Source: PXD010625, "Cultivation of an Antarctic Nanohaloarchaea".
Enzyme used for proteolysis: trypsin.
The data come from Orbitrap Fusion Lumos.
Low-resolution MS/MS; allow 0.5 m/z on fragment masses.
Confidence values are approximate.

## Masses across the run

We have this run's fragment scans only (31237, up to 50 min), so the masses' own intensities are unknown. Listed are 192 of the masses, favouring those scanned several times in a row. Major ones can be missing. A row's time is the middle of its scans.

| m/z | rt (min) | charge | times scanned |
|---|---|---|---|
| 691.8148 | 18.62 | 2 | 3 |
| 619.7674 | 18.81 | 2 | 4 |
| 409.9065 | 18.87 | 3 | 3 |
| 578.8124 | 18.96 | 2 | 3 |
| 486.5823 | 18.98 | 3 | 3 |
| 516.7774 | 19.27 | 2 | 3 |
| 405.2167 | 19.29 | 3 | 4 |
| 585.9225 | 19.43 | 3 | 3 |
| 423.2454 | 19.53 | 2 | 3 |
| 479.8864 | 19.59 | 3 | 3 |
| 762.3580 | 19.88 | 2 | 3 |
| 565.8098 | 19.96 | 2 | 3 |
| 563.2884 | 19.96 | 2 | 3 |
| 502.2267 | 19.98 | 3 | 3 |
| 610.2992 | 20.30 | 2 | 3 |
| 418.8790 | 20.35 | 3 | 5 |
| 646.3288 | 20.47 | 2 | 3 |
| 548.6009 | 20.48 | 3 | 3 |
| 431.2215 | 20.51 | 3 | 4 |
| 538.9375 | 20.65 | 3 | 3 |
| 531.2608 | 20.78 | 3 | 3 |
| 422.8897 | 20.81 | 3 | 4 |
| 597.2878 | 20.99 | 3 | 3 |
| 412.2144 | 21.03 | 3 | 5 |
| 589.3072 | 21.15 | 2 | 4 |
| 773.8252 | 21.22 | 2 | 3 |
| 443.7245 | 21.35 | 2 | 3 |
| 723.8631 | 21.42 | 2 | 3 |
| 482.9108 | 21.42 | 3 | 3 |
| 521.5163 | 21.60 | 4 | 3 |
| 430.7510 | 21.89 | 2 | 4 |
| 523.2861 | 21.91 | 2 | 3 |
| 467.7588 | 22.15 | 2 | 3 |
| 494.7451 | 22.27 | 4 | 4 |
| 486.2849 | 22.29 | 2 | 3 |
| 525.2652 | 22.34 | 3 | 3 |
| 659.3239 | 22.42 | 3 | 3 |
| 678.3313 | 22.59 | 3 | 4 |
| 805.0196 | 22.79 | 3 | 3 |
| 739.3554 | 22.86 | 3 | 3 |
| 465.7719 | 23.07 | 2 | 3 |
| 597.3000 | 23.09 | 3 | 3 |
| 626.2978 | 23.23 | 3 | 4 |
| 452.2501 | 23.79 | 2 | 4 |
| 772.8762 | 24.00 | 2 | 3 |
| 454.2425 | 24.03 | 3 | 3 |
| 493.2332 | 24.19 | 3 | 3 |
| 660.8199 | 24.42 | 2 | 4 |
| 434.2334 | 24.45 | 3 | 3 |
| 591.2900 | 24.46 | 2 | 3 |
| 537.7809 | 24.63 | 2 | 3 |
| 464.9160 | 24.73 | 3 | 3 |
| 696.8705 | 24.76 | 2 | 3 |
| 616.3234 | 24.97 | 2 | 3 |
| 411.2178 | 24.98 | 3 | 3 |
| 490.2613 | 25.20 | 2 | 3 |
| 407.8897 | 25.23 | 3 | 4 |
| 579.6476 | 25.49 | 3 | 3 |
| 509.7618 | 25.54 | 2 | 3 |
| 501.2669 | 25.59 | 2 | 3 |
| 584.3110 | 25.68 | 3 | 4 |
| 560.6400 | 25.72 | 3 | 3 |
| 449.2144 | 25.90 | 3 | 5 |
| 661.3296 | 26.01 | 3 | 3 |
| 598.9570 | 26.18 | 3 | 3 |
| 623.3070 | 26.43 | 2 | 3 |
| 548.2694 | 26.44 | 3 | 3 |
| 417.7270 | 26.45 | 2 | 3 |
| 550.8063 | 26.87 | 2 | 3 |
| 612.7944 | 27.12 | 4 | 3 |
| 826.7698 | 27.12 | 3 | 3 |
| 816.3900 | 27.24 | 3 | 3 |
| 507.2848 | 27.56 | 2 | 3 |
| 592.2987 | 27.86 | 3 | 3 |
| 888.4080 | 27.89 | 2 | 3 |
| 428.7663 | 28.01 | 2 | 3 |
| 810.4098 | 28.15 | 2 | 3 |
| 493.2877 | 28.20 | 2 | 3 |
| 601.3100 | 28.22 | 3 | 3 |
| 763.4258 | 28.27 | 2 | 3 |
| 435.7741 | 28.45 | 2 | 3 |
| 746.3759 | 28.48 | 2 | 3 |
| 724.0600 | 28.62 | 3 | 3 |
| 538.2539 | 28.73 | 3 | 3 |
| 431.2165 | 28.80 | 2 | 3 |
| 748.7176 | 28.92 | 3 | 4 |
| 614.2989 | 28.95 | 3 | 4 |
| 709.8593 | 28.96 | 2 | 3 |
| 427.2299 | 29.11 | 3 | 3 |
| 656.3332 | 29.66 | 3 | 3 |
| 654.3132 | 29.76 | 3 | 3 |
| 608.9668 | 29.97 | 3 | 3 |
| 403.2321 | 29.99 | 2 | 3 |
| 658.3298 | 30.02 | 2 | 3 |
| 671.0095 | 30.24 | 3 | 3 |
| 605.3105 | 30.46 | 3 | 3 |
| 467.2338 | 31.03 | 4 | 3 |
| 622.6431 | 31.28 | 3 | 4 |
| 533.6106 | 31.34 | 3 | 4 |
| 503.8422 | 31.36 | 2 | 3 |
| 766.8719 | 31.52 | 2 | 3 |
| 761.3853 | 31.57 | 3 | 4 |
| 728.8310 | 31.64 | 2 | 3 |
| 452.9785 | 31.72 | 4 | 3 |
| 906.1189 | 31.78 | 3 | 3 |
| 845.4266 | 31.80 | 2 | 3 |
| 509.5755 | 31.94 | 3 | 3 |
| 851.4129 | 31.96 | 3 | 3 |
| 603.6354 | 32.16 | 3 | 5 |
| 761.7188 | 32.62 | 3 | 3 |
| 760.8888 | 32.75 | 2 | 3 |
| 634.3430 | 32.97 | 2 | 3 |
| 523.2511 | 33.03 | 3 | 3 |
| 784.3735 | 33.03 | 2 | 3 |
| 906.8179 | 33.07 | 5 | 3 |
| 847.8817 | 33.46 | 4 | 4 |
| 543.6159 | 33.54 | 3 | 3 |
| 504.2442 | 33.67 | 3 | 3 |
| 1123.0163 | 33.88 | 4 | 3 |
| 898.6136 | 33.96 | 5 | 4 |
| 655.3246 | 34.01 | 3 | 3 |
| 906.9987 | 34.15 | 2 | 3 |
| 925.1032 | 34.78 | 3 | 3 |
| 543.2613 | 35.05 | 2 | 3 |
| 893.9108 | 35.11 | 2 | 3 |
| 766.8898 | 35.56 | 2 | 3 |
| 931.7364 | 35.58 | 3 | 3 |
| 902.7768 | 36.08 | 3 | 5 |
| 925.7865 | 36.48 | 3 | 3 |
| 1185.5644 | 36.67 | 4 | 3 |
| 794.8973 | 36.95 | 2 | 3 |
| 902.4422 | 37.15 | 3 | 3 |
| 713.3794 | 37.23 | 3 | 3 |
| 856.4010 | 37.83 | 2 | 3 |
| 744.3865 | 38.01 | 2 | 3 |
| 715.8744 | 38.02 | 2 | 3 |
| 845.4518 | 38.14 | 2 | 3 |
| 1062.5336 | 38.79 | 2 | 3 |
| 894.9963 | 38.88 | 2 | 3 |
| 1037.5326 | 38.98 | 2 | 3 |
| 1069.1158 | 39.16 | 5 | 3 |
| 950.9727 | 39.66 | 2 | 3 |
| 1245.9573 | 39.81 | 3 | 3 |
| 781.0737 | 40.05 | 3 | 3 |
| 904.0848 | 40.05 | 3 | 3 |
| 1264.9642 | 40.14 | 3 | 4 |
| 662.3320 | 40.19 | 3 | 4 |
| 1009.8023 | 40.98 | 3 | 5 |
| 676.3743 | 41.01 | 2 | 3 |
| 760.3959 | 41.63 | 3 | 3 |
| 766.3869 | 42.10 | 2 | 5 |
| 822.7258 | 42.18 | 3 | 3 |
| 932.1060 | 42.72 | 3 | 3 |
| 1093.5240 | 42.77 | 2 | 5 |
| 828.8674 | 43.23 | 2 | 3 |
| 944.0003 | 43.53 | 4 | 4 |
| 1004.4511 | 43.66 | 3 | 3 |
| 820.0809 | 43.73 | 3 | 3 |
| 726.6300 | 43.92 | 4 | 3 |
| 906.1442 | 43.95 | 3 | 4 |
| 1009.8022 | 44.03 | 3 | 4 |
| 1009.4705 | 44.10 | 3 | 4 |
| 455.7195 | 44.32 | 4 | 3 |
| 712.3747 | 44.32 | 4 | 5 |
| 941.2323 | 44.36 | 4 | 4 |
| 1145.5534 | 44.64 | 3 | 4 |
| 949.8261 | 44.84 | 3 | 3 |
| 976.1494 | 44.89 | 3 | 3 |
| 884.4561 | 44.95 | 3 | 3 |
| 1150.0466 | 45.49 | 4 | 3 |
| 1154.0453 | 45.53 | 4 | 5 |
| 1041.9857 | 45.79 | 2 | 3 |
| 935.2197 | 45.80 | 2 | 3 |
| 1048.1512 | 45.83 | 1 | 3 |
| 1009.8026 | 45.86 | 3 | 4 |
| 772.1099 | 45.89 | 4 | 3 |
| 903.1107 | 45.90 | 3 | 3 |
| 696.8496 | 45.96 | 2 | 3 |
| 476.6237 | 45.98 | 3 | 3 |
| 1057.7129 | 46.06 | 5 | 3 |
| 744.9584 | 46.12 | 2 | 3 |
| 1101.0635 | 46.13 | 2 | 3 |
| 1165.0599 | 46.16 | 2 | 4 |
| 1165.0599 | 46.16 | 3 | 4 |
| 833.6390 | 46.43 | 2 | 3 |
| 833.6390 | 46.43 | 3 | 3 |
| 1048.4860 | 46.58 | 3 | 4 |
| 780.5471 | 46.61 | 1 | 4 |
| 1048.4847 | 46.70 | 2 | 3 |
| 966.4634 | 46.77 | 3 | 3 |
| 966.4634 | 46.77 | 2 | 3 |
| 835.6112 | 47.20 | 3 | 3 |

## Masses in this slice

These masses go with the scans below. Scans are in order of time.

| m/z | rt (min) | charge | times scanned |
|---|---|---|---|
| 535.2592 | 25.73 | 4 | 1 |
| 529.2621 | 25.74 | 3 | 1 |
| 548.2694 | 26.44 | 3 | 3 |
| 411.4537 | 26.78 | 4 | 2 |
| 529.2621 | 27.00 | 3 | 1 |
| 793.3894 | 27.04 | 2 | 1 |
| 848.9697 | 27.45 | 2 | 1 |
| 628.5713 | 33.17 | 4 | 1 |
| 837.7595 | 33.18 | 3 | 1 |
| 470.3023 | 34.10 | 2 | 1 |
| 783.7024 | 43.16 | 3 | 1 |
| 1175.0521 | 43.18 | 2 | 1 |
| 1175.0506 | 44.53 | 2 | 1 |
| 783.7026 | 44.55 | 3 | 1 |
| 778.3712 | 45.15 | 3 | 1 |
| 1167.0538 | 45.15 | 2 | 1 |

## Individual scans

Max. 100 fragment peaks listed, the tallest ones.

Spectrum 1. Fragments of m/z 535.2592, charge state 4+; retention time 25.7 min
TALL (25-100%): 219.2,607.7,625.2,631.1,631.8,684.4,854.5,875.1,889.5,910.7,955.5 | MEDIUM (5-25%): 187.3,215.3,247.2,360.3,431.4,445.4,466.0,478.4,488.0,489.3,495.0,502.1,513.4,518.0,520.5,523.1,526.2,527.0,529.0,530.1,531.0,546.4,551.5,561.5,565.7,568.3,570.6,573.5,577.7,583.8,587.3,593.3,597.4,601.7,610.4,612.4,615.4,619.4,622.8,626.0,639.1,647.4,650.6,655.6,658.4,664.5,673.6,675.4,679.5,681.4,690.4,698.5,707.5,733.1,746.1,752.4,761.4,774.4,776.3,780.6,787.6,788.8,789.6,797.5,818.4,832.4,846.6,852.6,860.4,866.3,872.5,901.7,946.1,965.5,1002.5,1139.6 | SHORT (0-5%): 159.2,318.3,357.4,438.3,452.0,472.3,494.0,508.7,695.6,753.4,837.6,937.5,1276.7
Labelled peaks: y3+ +QGR = 360.3; y4+ +W = 546.4; y5+ +T = 647.4; y6+ +N = 761.4; y7+ +A = 832.4; y8+ +G = 889.5; y8++ = 445.4; y9+ +L = 1002.5; y9++ = 502.1; y10+ +H = 1139.6; y10++ = 570.6; y11+ +H = 1276.7; y11++ = 639.1; y12++ +H = 707.5; y13++ +Y = 788.8; y14++ +D = 846.6; y15++ +G = 875.1; y15+++ = 583.8; y16++ +A = 910.7; y16+++ = 607.7; y17++ +A = 946.1; y17+++ = 631.1; b2+ +FV = 247.2; b3+ +A = 318.3; b8++ = 431.4; b10++ +HH = 568.3; b11++ +L = 625.2; b14++ +GAN = 746.1; y8-NH3+ = 872.5; a2+ = 219.2; imm. W = 159.2
Peptide candidates: {"FVAAGDYHHHLGANTWQGR as its M+1 isotope": "99%"}

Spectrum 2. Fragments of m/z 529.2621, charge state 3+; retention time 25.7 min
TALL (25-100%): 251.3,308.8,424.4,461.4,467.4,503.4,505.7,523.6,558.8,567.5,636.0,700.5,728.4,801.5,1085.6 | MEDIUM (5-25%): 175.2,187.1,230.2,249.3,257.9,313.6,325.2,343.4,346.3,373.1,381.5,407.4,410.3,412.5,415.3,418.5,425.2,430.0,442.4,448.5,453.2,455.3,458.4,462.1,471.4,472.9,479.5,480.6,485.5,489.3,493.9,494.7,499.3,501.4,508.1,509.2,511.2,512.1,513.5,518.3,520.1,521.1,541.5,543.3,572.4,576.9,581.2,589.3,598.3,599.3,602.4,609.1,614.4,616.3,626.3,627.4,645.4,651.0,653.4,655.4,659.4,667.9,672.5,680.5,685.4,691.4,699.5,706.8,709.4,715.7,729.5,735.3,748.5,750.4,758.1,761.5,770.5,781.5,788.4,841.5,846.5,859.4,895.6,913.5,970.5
Labelled peaks: y1+ +R = 175.2; y4+ +GLR = 501.4; y4++ = 251.3; y5+ +D = 616.3; y5++ = 308.8; y7++ +IE = 430.0; y8++ +F = 503.4; y9++ +Q = 567.5; y10++ +H = 636.0; y10+++ = 424.4; y11++ +E = 700.5; y11+++ = 467.4; y12++ +D = 758.1; y12+++ = 505.7; b2+ +AD = 187.1; b4+ +EH = 453.2; b5+ +Q = 581.2; b6+ +F = 728.4; b7+ +I = 841.5; b8+ +E = 970.5; b9+ +D = 1085.6; b9++ = 543.3; parent-H2O+++ = 523.6; b6+ iso1 = 729.5
Peptide candidates: {"ADEHQFIEDGLRR": "99%"}

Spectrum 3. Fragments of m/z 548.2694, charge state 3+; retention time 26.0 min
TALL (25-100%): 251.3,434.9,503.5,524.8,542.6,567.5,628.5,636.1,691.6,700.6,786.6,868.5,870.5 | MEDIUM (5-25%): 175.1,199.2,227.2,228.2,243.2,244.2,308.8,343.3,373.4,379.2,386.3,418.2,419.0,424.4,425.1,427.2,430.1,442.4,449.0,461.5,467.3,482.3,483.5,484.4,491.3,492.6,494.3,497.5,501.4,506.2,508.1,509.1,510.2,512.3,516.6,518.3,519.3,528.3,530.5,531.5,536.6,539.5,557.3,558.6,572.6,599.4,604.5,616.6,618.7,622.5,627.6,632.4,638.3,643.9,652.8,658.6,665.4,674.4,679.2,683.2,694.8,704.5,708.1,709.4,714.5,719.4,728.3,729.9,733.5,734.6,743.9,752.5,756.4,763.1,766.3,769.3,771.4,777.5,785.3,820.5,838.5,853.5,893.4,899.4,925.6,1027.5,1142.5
Against scan 2, the neutral mass is about 57.02 Da heavier. The peaks in common include scan 2's y5+, y5++, y7++, y8++, y9++, y10++, y10+++ and y11++. Moved by the same mass: scan 2's b2+ to 244.2, b5+ to 638.3, b6+ to 785.3, b8+ to 1027.5, b9+ to 1142.5.
Labelled peaks: y1+ +R = 175.1; y4+ +GLR = 501.4; y4++ = 251.3; y5+ +D = 616.6; y5++ = 308.8; y6++ +E = 373.4; y7++ +I = 430.1; y8++ +F = 503.5; y9++ +Q = 567.5; y10++ +H = 636.1; y10+++ = 424.4; y11++ +E = 700.6; y12++ +D(cam) = 786.6; y12+++ = 524.8; b2+ +AD(cam) = 244.2; b5+ +EHQ = 638.3; b6+ +F = 785.3; b8+ +IE = 1027.5; b9+ +D = 1142.5; y3-NH3+ = 427.2; y5-NH3+ = 599.4; parent-H2O+++ = 542.6
Peptide candidates: {"AD(cam)EHQFIEDGLRR": "75%", "(cam)-ADEHQFIEDGLRR": "15%"}
The doubt is over which residue is modified.

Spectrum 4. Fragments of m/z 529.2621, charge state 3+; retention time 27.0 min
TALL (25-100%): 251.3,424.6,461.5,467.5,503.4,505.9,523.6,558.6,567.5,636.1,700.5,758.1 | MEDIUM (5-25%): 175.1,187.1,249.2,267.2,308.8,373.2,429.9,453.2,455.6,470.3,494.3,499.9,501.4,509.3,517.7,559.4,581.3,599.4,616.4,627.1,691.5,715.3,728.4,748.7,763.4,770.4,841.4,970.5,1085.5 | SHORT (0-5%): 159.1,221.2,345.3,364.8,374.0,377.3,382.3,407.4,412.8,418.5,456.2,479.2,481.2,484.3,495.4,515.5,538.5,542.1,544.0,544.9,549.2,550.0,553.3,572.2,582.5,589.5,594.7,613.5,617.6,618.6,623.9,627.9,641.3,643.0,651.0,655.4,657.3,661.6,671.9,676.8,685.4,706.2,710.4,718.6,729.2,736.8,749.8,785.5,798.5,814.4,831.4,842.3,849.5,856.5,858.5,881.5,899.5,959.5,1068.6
The same precursor as scan 2. Recurring here: that scan's y8++, y9++, y10++, y10+++, y11++, y11+++, y12++ and y12+++.
Labelled peaks: y1+ +R = 175.1; y4+ +GLR = 501.4; y4++ = 251.3; y5+ +D = 616.4; y5++ = 308.8; y7+ +IE = 858.5; y7++ = 429.9; y8++ +F = 503.4; y9++ +Q = 567.5; y10++ +H = 636.1; y10+++ = 424.6; y11++ +E = 700.5; y11+++ = 467.5; y12++ +D = 758.1; y12+++ = 505.9; b2+ +AD = 187.1; b4+ +EH = 453.2; b5+ +Q = 581.3; b7+ +FI = 841.4; b8+ +E = 970.5; b9+ +D = 1085.5; y5-NH3+ = 599.4; y8-H2O++ = 494.3; y11-H2O++ = 691.5; a2+ = 159.1; y12-H2O+++ or y12-NH3+++ = 499.9; b6+ or y6-NH3+ = 728.4; parent-H2O+++ = 523.6; b5+ iso1 = 582.5; b7+ iso1 = 842.3
Peptide candidates: {"ADEHQFIEDGLRR": "99%"}

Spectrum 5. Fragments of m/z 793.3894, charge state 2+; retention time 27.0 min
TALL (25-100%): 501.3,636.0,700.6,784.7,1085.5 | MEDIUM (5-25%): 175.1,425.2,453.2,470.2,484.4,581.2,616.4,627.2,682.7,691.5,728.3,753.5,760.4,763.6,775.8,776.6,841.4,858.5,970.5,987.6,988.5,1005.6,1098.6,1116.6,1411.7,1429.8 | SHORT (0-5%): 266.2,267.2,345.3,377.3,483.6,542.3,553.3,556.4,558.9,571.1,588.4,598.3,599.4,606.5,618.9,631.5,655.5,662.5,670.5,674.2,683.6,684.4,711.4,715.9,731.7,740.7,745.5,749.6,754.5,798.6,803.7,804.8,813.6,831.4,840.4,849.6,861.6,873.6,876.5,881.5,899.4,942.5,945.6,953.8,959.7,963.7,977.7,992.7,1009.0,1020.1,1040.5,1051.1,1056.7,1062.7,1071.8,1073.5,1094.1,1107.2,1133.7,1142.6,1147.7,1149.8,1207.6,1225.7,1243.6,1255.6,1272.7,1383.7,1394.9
Same neutral mass as scan 2, at another charge. Recurring here: that scan's b7+, b8+, b9+, y1+, y4+, y5+, y10++ and y11++.
Labelled peaks: y1+ +R = 175.1; y4+ +GLR = 501.3; y5+ +D = 616.4; y6+ +E = 745.5; y7+ +I = 858.5; y8+ +F = 1005.6; y9+ +Q = 1133.7; y10++ +H = 636.0; y11++ +E = 700.6; b4+ = 453.2; b5+ +Q = 581.2; b6+ +F = 728.3; b7+ +I = 841.4; b8+ +E = 970.5; b9+ +D = 1085.5; b11+ +GL = 1255.6; b12+ +R = 1411.7; y4-NH3+ = 484.4; y5-NH3+ = 599.4; y7-H2O+ = 840.4; y8-H2O+ = 987.6; y8-NH3+ = 988.5; y9-NH3+ = 1116.6; y11-H2O++ = 691.5; b6-NH3+ = 711.4; a4+ = 425.2; a5+ = 553.3; a8+ = 942.5; a12+ = 1383.7; parent-H2O++ = 784.7
Peptide candidates: {"ADEHQFIEDGLRR": "99%"}

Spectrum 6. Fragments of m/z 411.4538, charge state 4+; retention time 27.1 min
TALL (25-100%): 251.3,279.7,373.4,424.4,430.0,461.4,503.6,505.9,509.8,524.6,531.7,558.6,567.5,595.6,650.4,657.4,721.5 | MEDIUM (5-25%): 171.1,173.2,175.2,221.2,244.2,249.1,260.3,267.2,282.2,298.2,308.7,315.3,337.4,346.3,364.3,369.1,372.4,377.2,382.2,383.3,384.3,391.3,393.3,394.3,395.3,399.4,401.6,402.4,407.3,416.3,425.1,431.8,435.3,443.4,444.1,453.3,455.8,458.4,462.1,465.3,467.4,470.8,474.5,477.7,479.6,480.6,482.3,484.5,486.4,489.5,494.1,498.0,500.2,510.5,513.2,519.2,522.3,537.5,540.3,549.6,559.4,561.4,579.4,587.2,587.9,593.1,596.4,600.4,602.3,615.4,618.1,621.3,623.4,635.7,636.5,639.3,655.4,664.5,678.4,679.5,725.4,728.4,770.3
Labelled peaks: y1+ +R = 175.2; y4++ +GLR = 251.3; y6++ +E(cam)D = 401.6; y7++ +I = 458.4; y8++ +F = 531.7; y9++ +Q = 595.6; y10++ +H = 664.5; b6+ = 728.4; b10++ = 600.4
Peptide candidates: {"ADEHQFIE(cam)DGLRR": "25%", "ADEHQFIED(cam)GLRR": "20%", "ADEH(cam)QFIEDGLRR": "10%", "(cam)-ADEHQFIEDGLRR": "10%"}
The doubt is over which residue is modified.

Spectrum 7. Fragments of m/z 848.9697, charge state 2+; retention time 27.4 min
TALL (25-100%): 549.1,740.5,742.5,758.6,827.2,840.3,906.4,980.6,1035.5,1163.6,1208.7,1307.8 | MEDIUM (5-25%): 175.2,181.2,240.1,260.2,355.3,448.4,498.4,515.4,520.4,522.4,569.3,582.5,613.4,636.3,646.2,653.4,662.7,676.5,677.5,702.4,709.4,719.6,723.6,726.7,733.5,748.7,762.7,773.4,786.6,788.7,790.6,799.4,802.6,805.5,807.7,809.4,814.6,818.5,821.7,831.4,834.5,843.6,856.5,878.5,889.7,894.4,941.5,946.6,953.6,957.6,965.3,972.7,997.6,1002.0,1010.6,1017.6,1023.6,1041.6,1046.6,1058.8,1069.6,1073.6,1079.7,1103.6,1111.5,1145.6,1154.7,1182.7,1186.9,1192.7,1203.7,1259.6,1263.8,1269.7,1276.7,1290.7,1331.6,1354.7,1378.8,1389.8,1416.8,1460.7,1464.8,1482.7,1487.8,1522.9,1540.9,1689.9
Labelled peaks: y1+ +R = 175.2; y5+ = 515.4; y7+ +PQ = 740.5; y9+ +TR = 997.6; y10++ +V = 549.1; y11++ +E = 613.4; y13++ +LV = 719.6; b3+ +TAS = 260.2; b9+ = 957.6; b11+ +PQ = 1182.7; b13+ +PV = 1378.8; b15+ +SG = 1522.9; y5-NH3+ = 498.4; y9-NH3+ = 980.6; y11-NH3+ = 1208.7; y12-NH3+ = 1307.8; b4-H2O+ = 355.3; parent-H2O++ = 840.3
Peptide candidates: {"TASLVEVTRPQPVSGR": "99%"}

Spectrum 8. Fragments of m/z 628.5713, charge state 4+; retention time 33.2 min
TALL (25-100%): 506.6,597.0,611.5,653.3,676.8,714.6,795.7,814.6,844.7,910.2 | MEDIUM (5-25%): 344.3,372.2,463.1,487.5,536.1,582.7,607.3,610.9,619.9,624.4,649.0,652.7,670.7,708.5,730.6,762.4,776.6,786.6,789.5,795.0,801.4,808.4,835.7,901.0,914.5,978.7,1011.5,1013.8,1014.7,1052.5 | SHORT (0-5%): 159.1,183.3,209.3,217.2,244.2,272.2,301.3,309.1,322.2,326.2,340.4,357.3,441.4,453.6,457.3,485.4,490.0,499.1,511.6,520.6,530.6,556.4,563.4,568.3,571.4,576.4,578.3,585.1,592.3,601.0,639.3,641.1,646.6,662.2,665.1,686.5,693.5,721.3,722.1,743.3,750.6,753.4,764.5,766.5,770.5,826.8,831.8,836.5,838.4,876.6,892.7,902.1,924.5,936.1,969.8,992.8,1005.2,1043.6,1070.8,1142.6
Labelled peaks: y2+ +PR = 272.2; y7+ = 924.5; y7++ = 463.1; y10++ +QED = 649.0; y11++ +Y = 730.6; y11+++ = 487.5; y13++ +VE = 844.7; y14++ +M = 910.2; y14+++ = 607.3; y15++ +H = 978.7; y15+++ = 652.7; y16++ +A = 1013.8; y16+++ = 676.8; b4+ = 372.2; b6+ +IA = 556.4; b10+ = 1052.5; y14-H2O++ = 901.0; parent-H2O++++ = 624.4; imm. W = 159.1
Peptide candidates: {"AGGWIAHMVEYQEDNRLIRPR": "99%"}

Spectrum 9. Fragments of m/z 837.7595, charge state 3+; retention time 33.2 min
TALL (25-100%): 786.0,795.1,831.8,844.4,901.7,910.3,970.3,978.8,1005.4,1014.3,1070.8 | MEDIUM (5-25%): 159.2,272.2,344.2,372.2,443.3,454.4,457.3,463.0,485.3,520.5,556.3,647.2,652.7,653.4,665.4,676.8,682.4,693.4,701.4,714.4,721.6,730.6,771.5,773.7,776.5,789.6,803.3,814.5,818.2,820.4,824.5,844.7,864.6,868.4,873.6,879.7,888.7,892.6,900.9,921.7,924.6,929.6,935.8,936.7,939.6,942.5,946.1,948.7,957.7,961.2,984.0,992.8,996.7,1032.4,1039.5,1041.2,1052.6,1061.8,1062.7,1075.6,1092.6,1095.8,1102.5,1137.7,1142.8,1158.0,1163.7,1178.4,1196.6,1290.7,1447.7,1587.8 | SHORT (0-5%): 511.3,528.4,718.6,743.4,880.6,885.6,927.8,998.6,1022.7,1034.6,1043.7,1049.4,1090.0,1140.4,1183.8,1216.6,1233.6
The same neutral mass as scan 8, at another charge and at about the same time. Recurring here: that scan's y7+, y7++, y11++, y13++, y14++, y15++, y15+++ and y16++.
Labelled peaks: y2+ +PR = 272.2; y7+ = 924.6; y7++ = 463.0; y8+ +D = 1039.5; y8++ = 520.5; y11++ +YQE = 730.6; y13++ +VE = 844.4; y14++ +M = 910.3; y15++ +H = 978.8; y15+++ = 652.7; y16++ +A = 1014.3; y17++ +I = 1070.8; y17+++ = 714.4; y18++ +W = 1163.7; b4+ = 372.2; b5+ +I = 485.3; b6+ +A = 556.3; b7+ +H = 693.4; b8+ +M = 824.5; b10+ +VE = 1052.6; b14+ = 1587.8; b16++ +NR = 929.6; y8-NH3+ = 1022.7; a4+ = 344.2; a5+ = 457.3; y12++ or y19+++ = 795.1; y16-H2O++ or y16-NH3++ = 1005.4; parent-H2O+++ = 831.8; imm. W = 159.2
Peptide candidates: {"AGGWIAHMVEYQEDNRLIRPR": "99%"}

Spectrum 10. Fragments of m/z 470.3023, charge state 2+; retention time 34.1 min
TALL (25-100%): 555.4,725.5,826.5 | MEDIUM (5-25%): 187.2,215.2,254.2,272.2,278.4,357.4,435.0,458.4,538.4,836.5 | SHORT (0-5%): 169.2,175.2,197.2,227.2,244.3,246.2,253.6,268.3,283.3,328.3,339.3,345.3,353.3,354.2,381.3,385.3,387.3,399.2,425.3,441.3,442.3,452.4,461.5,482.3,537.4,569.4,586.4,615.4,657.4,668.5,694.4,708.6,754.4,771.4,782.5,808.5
Labelled peaks: y1+ +R = 175.2; y2+ +P = 272.2; y5+ +GLL = 555.4; y5++ = 278.4; b7+ = 668.5; y2-H2O+ = 254.2; a4+ = 357.4; parent-H2O++ = 461.5
Peptide candidates: {"GLLTGLLPR": "70%"}

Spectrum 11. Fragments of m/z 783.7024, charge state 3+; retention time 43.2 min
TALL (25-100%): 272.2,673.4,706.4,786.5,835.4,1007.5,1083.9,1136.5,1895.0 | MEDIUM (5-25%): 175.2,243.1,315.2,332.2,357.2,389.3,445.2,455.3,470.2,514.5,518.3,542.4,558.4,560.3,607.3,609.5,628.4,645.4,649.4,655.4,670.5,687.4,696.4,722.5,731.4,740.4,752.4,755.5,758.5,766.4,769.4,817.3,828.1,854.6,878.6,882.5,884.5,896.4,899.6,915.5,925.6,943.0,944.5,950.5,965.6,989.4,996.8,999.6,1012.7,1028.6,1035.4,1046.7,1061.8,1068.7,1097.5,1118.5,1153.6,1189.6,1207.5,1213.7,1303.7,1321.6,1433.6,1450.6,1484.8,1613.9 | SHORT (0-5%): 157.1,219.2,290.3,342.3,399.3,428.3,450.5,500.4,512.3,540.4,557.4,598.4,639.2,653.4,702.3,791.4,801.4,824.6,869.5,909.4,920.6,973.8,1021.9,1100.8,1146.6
Labelled peaks: y1+ +R = 175.2; y2+ +D = 290.3; y3+ +V = 389.3; y4+ +E = 518.3; y5+ +M = 649.4; y6+ +G = 706.4; y7+ +E = 835.4; y8+ +D = 950.5; y9+ +G = 1007.5; y10+ +E = 1136.5; y11+ +A = 1207.5; y12+ +N = 1321.6; y13+ +E = 1450.6; b2+ +M(ox)A = 219.2; b3+ +L = 332.2; b4+ +L = 445.2; b5+ +D = 560.3; b6+ +I = 673.4; b7+ +L = 786.5; b8+ +L = 899.6; b9+ +E = 1028.6; b11+ +NA = 1213.7; b11++ = 607.3; y1-H2O+ = 157.1; y2-H2O+ = 272.2; y4-H2O+ = 500.4; y7-H2O+ = 817.3; y9-H2O+ = 989.4; y10-H2O+ = 1118.5; y13-NH3+ = 1433.6; b5-H2O+ = 542.4; b6-H2O+ = 655.4; b8-NH3+ = 882.5; b11-H2O++ = 598.4; a6+ = 645.4
Peptide candidates: {"M(ox)ALLDILLENAEGDEGMEVDR": "99%"}

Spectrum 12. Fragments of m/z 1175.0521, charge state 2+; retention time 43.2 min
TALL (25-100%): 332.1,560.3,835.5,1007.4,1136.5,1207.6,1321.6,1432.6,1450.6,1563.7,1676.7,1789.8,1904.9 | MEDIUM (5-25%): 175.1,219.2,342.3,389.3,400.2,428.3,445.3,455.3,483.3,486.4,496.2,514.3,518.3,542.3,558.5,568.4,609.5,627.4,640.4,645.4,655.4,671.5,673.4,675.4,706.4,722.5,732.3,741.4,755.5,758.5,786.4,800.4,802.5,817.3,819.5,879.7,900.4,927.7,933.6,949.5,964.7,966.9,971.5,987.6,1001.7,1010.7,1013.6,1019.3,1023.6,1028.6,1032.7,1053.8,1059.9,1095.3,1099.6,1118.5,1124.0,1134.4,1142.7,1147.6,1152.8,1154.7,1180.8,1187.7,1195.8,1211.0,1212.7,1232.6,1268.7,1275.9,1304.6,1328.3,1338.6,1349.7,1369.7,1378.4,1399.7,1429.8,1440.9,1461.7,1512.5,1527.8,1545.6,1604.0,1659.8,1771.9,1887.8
Same neutral mass as scan 11, at another charge and at about the same time. Shared peaks include scan 11's y4+, y6+, y7+, y9+, y10+, y11+, y12+ and y13+.
Labelled peaks: y1+ +R = 175.1; y3+ +VD = 389.3; y4+ +E = 518.3; y6+ +GM = 706.4; y7+ +E = 835.5; y9+ +GD = 1007.4; y10+ +E = 1136.5; y11+ +A = 1207.6; y12+ +N = 1321.6; y13+ +E = 1450.6; y14+ +L = 1563.7; y15+ +L = 1676.7; y16+ +I = 1789.8; y17+ +D = 1904.9; b2+ +M(ox)A = 219.2; b3+ +L = 332.1; b4+ +L = 445.3; b5+ +D = 560.3; b6+ +I = 673.4; b7+ +L = 786.4; b9+ +LE = 1028.6; b10+ +N = 1142.7; b13+ +AEG = 1399.7; y10-H2O+ = 1118.5; y12-NH3+ = 1304.6; y14-H2O+ = 1545.6; y15-NH3+ = 1659.8; y16-H2O+ = 1771.9; y17-NH3+ = 1887.8; b4-NH3+ = 428.3; b5-H2O+ = 542.3; b6-H2O+ = 655.4; b9-H2O+ = 1010.7; b11-H2O+ = 1195.8; a6+ = 645.4; a7+ = 758.5
Peptide candidates: {"M(ox)ALLDILLENAEGDEGMEVDR": "99%"}

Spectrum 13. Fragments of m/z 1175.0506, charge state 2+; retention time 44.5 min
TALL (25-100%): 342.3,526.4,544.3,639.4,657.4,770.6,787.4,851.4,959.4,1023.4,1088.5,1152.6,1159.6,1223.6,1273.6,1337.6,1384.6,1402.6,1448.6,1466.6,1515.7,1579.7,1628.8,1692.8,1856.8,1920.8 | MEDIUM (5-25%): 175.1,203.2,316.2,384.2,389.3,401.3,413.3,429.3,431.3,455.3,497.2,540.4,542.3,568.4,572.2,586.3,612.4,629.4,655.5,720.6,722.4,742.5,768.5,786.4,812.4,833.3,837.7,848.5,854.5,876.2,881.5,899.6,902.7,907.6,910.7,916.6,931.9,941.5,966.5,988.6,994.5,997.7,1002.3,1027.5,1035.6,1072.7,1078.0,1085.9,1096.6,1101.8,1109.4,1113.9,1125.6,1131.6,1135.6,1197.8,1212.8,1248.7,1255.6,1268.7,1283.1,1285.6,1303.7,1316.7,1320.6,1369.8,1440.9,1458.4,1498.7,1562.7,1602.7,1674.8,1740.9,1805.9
Labelled peaks: y3+ +VDR = 389.3; y6+ +GM(ox)E = 722.4; y7+ +E = 851.4; y8+ +D = 966.5; y9+ +G = 1023.4; y10+ +E = 1152.6; y11+ +A = 1223.6; y11++ = 612.4; y12+ +N = 1337.6; y13+ +E = 1466.6; y14+ +L = 1579.7; y15+ +L = 1692.8; y16+ +I = 1805.9; y17+ +D = 1920.8; b2+ +MA = 203.2; b3+ +L = 316.2; b4+ +L = 429.3; b5+ +D = 544.3; b6+ +I = 657.4; b7+ +L = 770.6; b11+ = 1197.8; b14+ +EGD = 1498.7; y7-H2O+ = 833.3; y14-NH3+ = 1562.7; y15-H2O+ = 1674.8; b5-H2O+ = 526.4; b6-H2O+ = 639.4; a4+ = 401.3; a6+ = 629.4; a7+ = 742.5; y1+ or a2+ = 175.1
Peptide candidates: {"MALLDILLENAEGDEGM(ox)EVDR": "99%"}

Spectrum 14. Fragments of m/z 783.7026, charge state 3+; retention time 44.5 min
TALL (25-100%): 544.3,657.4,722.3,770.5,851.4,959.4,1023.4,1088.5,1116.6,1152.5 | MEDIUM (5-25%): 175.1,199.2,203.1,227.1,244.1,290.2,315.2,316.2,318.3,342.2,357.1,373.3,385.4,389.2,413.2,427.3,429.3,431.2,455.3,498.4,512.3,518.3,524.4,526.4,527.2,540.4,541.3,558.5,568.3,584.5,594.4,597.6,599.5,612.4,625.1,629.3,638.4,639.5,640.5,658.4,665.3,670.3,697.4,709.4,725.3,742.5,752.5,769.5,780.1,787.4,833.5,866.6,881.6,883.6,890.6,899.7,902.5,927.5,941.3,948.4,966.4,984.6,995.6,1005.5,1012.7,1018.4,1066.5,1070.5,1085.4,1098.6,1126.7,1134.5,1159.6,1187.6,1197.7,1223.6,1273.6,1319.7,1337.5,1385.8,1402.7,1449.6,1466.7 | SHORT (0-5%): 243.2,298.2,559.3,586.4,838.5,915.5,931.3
The same precursor as scan 11. A modification may sit on another residue here, which would move the fragments between the two sites. The peaks in common include that scan's y1+, y2+, y3+ and y4+.
Labelled peaks: y1+ +R = 175.1; y2+ +D = 290.2; y3+ +V = 389.2; y4+ +E = 518.3; y5+ +M(ox) = 665.3; y6+ +G = 722.3; y7+ +E = 851.4; y8+ +D = 966.4; y9+ +G = 1023.4; y9++ = 512.3; y10+ +E = 1152.5; y11+ +A = 1223.6; y11++ = 612.4; y12+ +N = 1337.5; y13+ +E = 1466.7; b2+ +MA = 203.1; b3+ +L = 316.2; b4+ +L = 429.3; b5+ +D = 544.3; b6+ +I = 657.4; b7+ +L = 770.5; b8+ +L = 883.6; b9+ +E = 1012.7; b10+ +N = 1126.7; b11+ +A = 1197.7; b11++ = 599.5; b20++ = 1088.5; y7-H2O+ = 833.5; y8-H2O+ = 948.4; y9-H2O+ = 1005.5; y13-NH3+ = 1449.6; b3-H2O+ = 298.2; b6-H2O+ = 639.5; b7-H2O+ = 752.5; a7+ = 742.5; a9+ = 984.6; b6-H2O+ iso1 = 640.5; b6+ iso1 = 658.4
Peptide candidates: {"MALLDILLENAEGDEGM(ox)EVDR": "99%"}

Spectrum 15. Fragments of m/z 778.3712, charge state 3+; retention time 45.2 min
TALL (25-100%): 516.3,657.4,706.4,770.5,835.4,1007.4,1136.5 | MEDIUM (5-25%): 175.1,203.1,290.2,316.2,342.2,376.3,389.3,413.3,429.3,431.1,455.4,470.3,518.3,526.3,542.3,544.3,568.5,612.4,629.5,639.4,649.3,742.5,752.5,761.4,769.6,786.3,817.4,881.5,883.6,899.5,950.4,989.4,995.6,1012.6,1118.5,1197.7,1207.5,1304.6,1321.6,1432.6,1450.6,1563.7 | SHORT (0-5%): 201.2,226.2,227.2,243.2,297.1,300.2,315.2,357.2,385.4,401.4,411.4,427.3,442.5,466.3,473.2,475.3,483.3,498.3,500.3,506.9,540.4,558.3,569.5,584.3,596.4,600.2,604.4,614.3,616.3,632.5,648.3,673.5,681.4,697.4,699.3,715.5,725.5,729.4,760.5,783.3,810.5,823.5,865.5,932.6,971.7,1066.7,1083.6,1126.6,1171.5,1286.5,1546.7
Relative to scan 11, the neutral mass is about 15.99 Da lighter. The peaks in common include that scan's y6+, y7+, y8+, y9+, y10+, y11+, y12+ and y13+. Shifted by that mass: that scan's b2+ to 203.1, b3+ to 316.2, b4+ to 429.3, b5+ to 544.3, b6+ to 657.4.
Labelled peaks: y2+ +DR = 290.2; y3+ +V = 389.3; y4+ +E = 518.3; y5+ +M = 649.3; y6+ +G = 706.4; y7+ +E = 835.4; y8+ +D = 950.4; y9+ +G = 1007.4; y10+ +E = 1136.5; y11+ +A = 1207.5; y11++ = 604.4; y12+ +N = 1321.6; y13+ +E = 1450.6; y14+ +L = 1563.7; b2+ +MA = 203.1; b3+ +L = 316.2; b4+ +L = 429.3; b5+ +D = 544.3; b6+ +I = 657.4; b7+ +L = 770.5; b8+ +L = 883.6; b9+ +E = 1012.6; b10+ +N = 1126.6; b11+ +A = 1197.7; y4-H2O+ = 500.3; y7-H2O+ = 817.4; y9-H2O+ = 989.4; y10-H2O+ = 1118.5; y13-H2O+ = 1432.6; y14-NH3+ = 1546.7; b5-H2O+ = 526.3; b6-H2O+ = 639.4; b7-H2O+ = 752.5; b8-H2O+ = 865.5; a5+ = 516.3; a7+ = 742.5; y1+ or a2+ = 175.1
Peptide candidates: {"MALLDILLENAEGDEGMEVDR": "99%"}

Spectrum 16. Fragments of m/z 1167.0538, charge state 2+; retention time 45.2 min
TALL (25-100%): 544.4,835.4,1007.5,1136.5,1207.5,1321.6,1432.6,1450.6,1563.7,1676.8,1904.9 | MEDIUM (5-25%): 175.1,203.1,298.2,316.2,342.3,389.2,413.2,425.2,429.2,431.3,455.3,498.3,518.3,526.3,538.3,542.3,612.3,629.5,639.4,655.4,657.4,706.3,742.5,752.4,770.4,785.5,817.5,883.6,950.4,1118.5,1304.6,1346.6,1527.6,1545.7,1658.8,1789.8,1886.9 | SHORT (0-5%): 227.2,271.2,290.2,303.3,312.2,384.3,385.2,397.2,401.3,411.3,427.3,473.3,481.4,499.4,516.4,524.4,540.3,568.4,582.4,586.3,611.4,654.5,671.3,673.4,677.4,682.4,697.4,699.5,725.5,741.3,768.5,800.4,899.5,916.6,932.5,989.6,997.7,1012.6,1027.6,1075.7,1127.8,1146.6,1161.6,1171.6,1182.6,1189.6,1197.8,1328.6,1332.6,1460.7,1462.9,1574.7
Same neutral mass as scan 15, in a different charge state and at about the same time. Shared peaks include scan 15's y7+, y8+, y9+, y10+, y11+, y12+, y13+ and y14+.
Labelled peaks: y2+ +DR = 290.2; y3+ +V = 389.2; y4+ +E = 518.3; y6+ +GM = 706.3; y7+ +E = 835.4; y8+ +D = 950.4; y9+ +G = 1007.5; y10+ +E = 1136.5; y11+ +A = 1207.5; y12+ +N = 1321.6; y13+ +E = 1450.6; y14+ +L = 1563.7; y15+ +L = 1676.8; y16+ +I = 1789.8; y17+ +D = 1904.9; b2+ +MA = 203.1; b3+ +L = 316.2; b4+ +L = 429.2; b5+ +D = 544.4; b6+ +I = 657.4; b7+ +L = 770.4; b8+ +L = 883.6; b9+ +E = 1012.6; y10-H2O+ = 1118.5; y12-NH3+ = 1304.6; y13-H2O+ = 1432.6; y14-H2O+ = 1545.7; y15-H2O+ = 1658.8; y17-H2O+ = 1886.9; b3-H2O+ = 298.2; b4-H2O+ = 411.3; b5-H2O+ = 526.3; b6-H2O+ = 639.4; b7-H2O+ = 752.4; a4+ = 401.3; a5+ = 516.4; a6+ = 629.5; a7+ = 742.5; y1+ or a2+ = 175.1
Peptide candidates: {"MALLDILLENAEGDEGMEVDR": "99%"}

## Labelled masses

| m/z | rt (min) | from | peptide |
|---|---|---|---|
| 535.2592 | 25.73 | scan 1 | FVAAGDYHHHLGANTWQGR as its M+1 isotope |
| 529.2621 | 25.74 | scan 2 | ADEHQFIEDGLRR |
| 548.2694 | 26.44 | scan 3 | AD(cam)EHQFIEDGLRR (site uncertain) |
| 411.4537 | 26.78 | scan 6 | ADEHQFIE(cam)DGLRR (only a guess) |
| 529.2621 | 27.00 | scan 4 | ADEHQFIEDGLRR |
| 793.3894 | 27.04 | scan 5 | ADEHQFIEDGLRR |
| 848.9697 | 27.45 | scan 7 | TASLVEVTRPQPVSGR |
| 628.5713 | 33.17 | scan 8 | AGGWIAHMVEYQEDNRLIRPR |
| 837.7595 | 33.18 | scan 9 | AGGWIAHMVEYQEDNRLIRPR |
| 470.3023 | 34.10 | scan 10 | GLLTGLLPR (uncertain) |
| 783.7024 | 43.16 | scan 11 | M(ox)ALLDILLENAEGDEGMEVDR |
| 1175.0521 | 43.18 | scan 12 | M(ox)ALLDILLENAEGDEGMEVDR |
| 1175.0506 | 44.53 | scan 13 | MALLDILLENAEGDEGM(ox)EVDR |
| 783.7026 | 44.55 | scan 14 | MALLDILLENAEGDEGM(ox)EVDR |
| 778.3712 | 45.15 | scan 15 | MALLDILLENAEGDEGMEVDR |
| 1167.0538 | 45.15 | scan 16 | MALLDILLENAEGDEGMEVDR |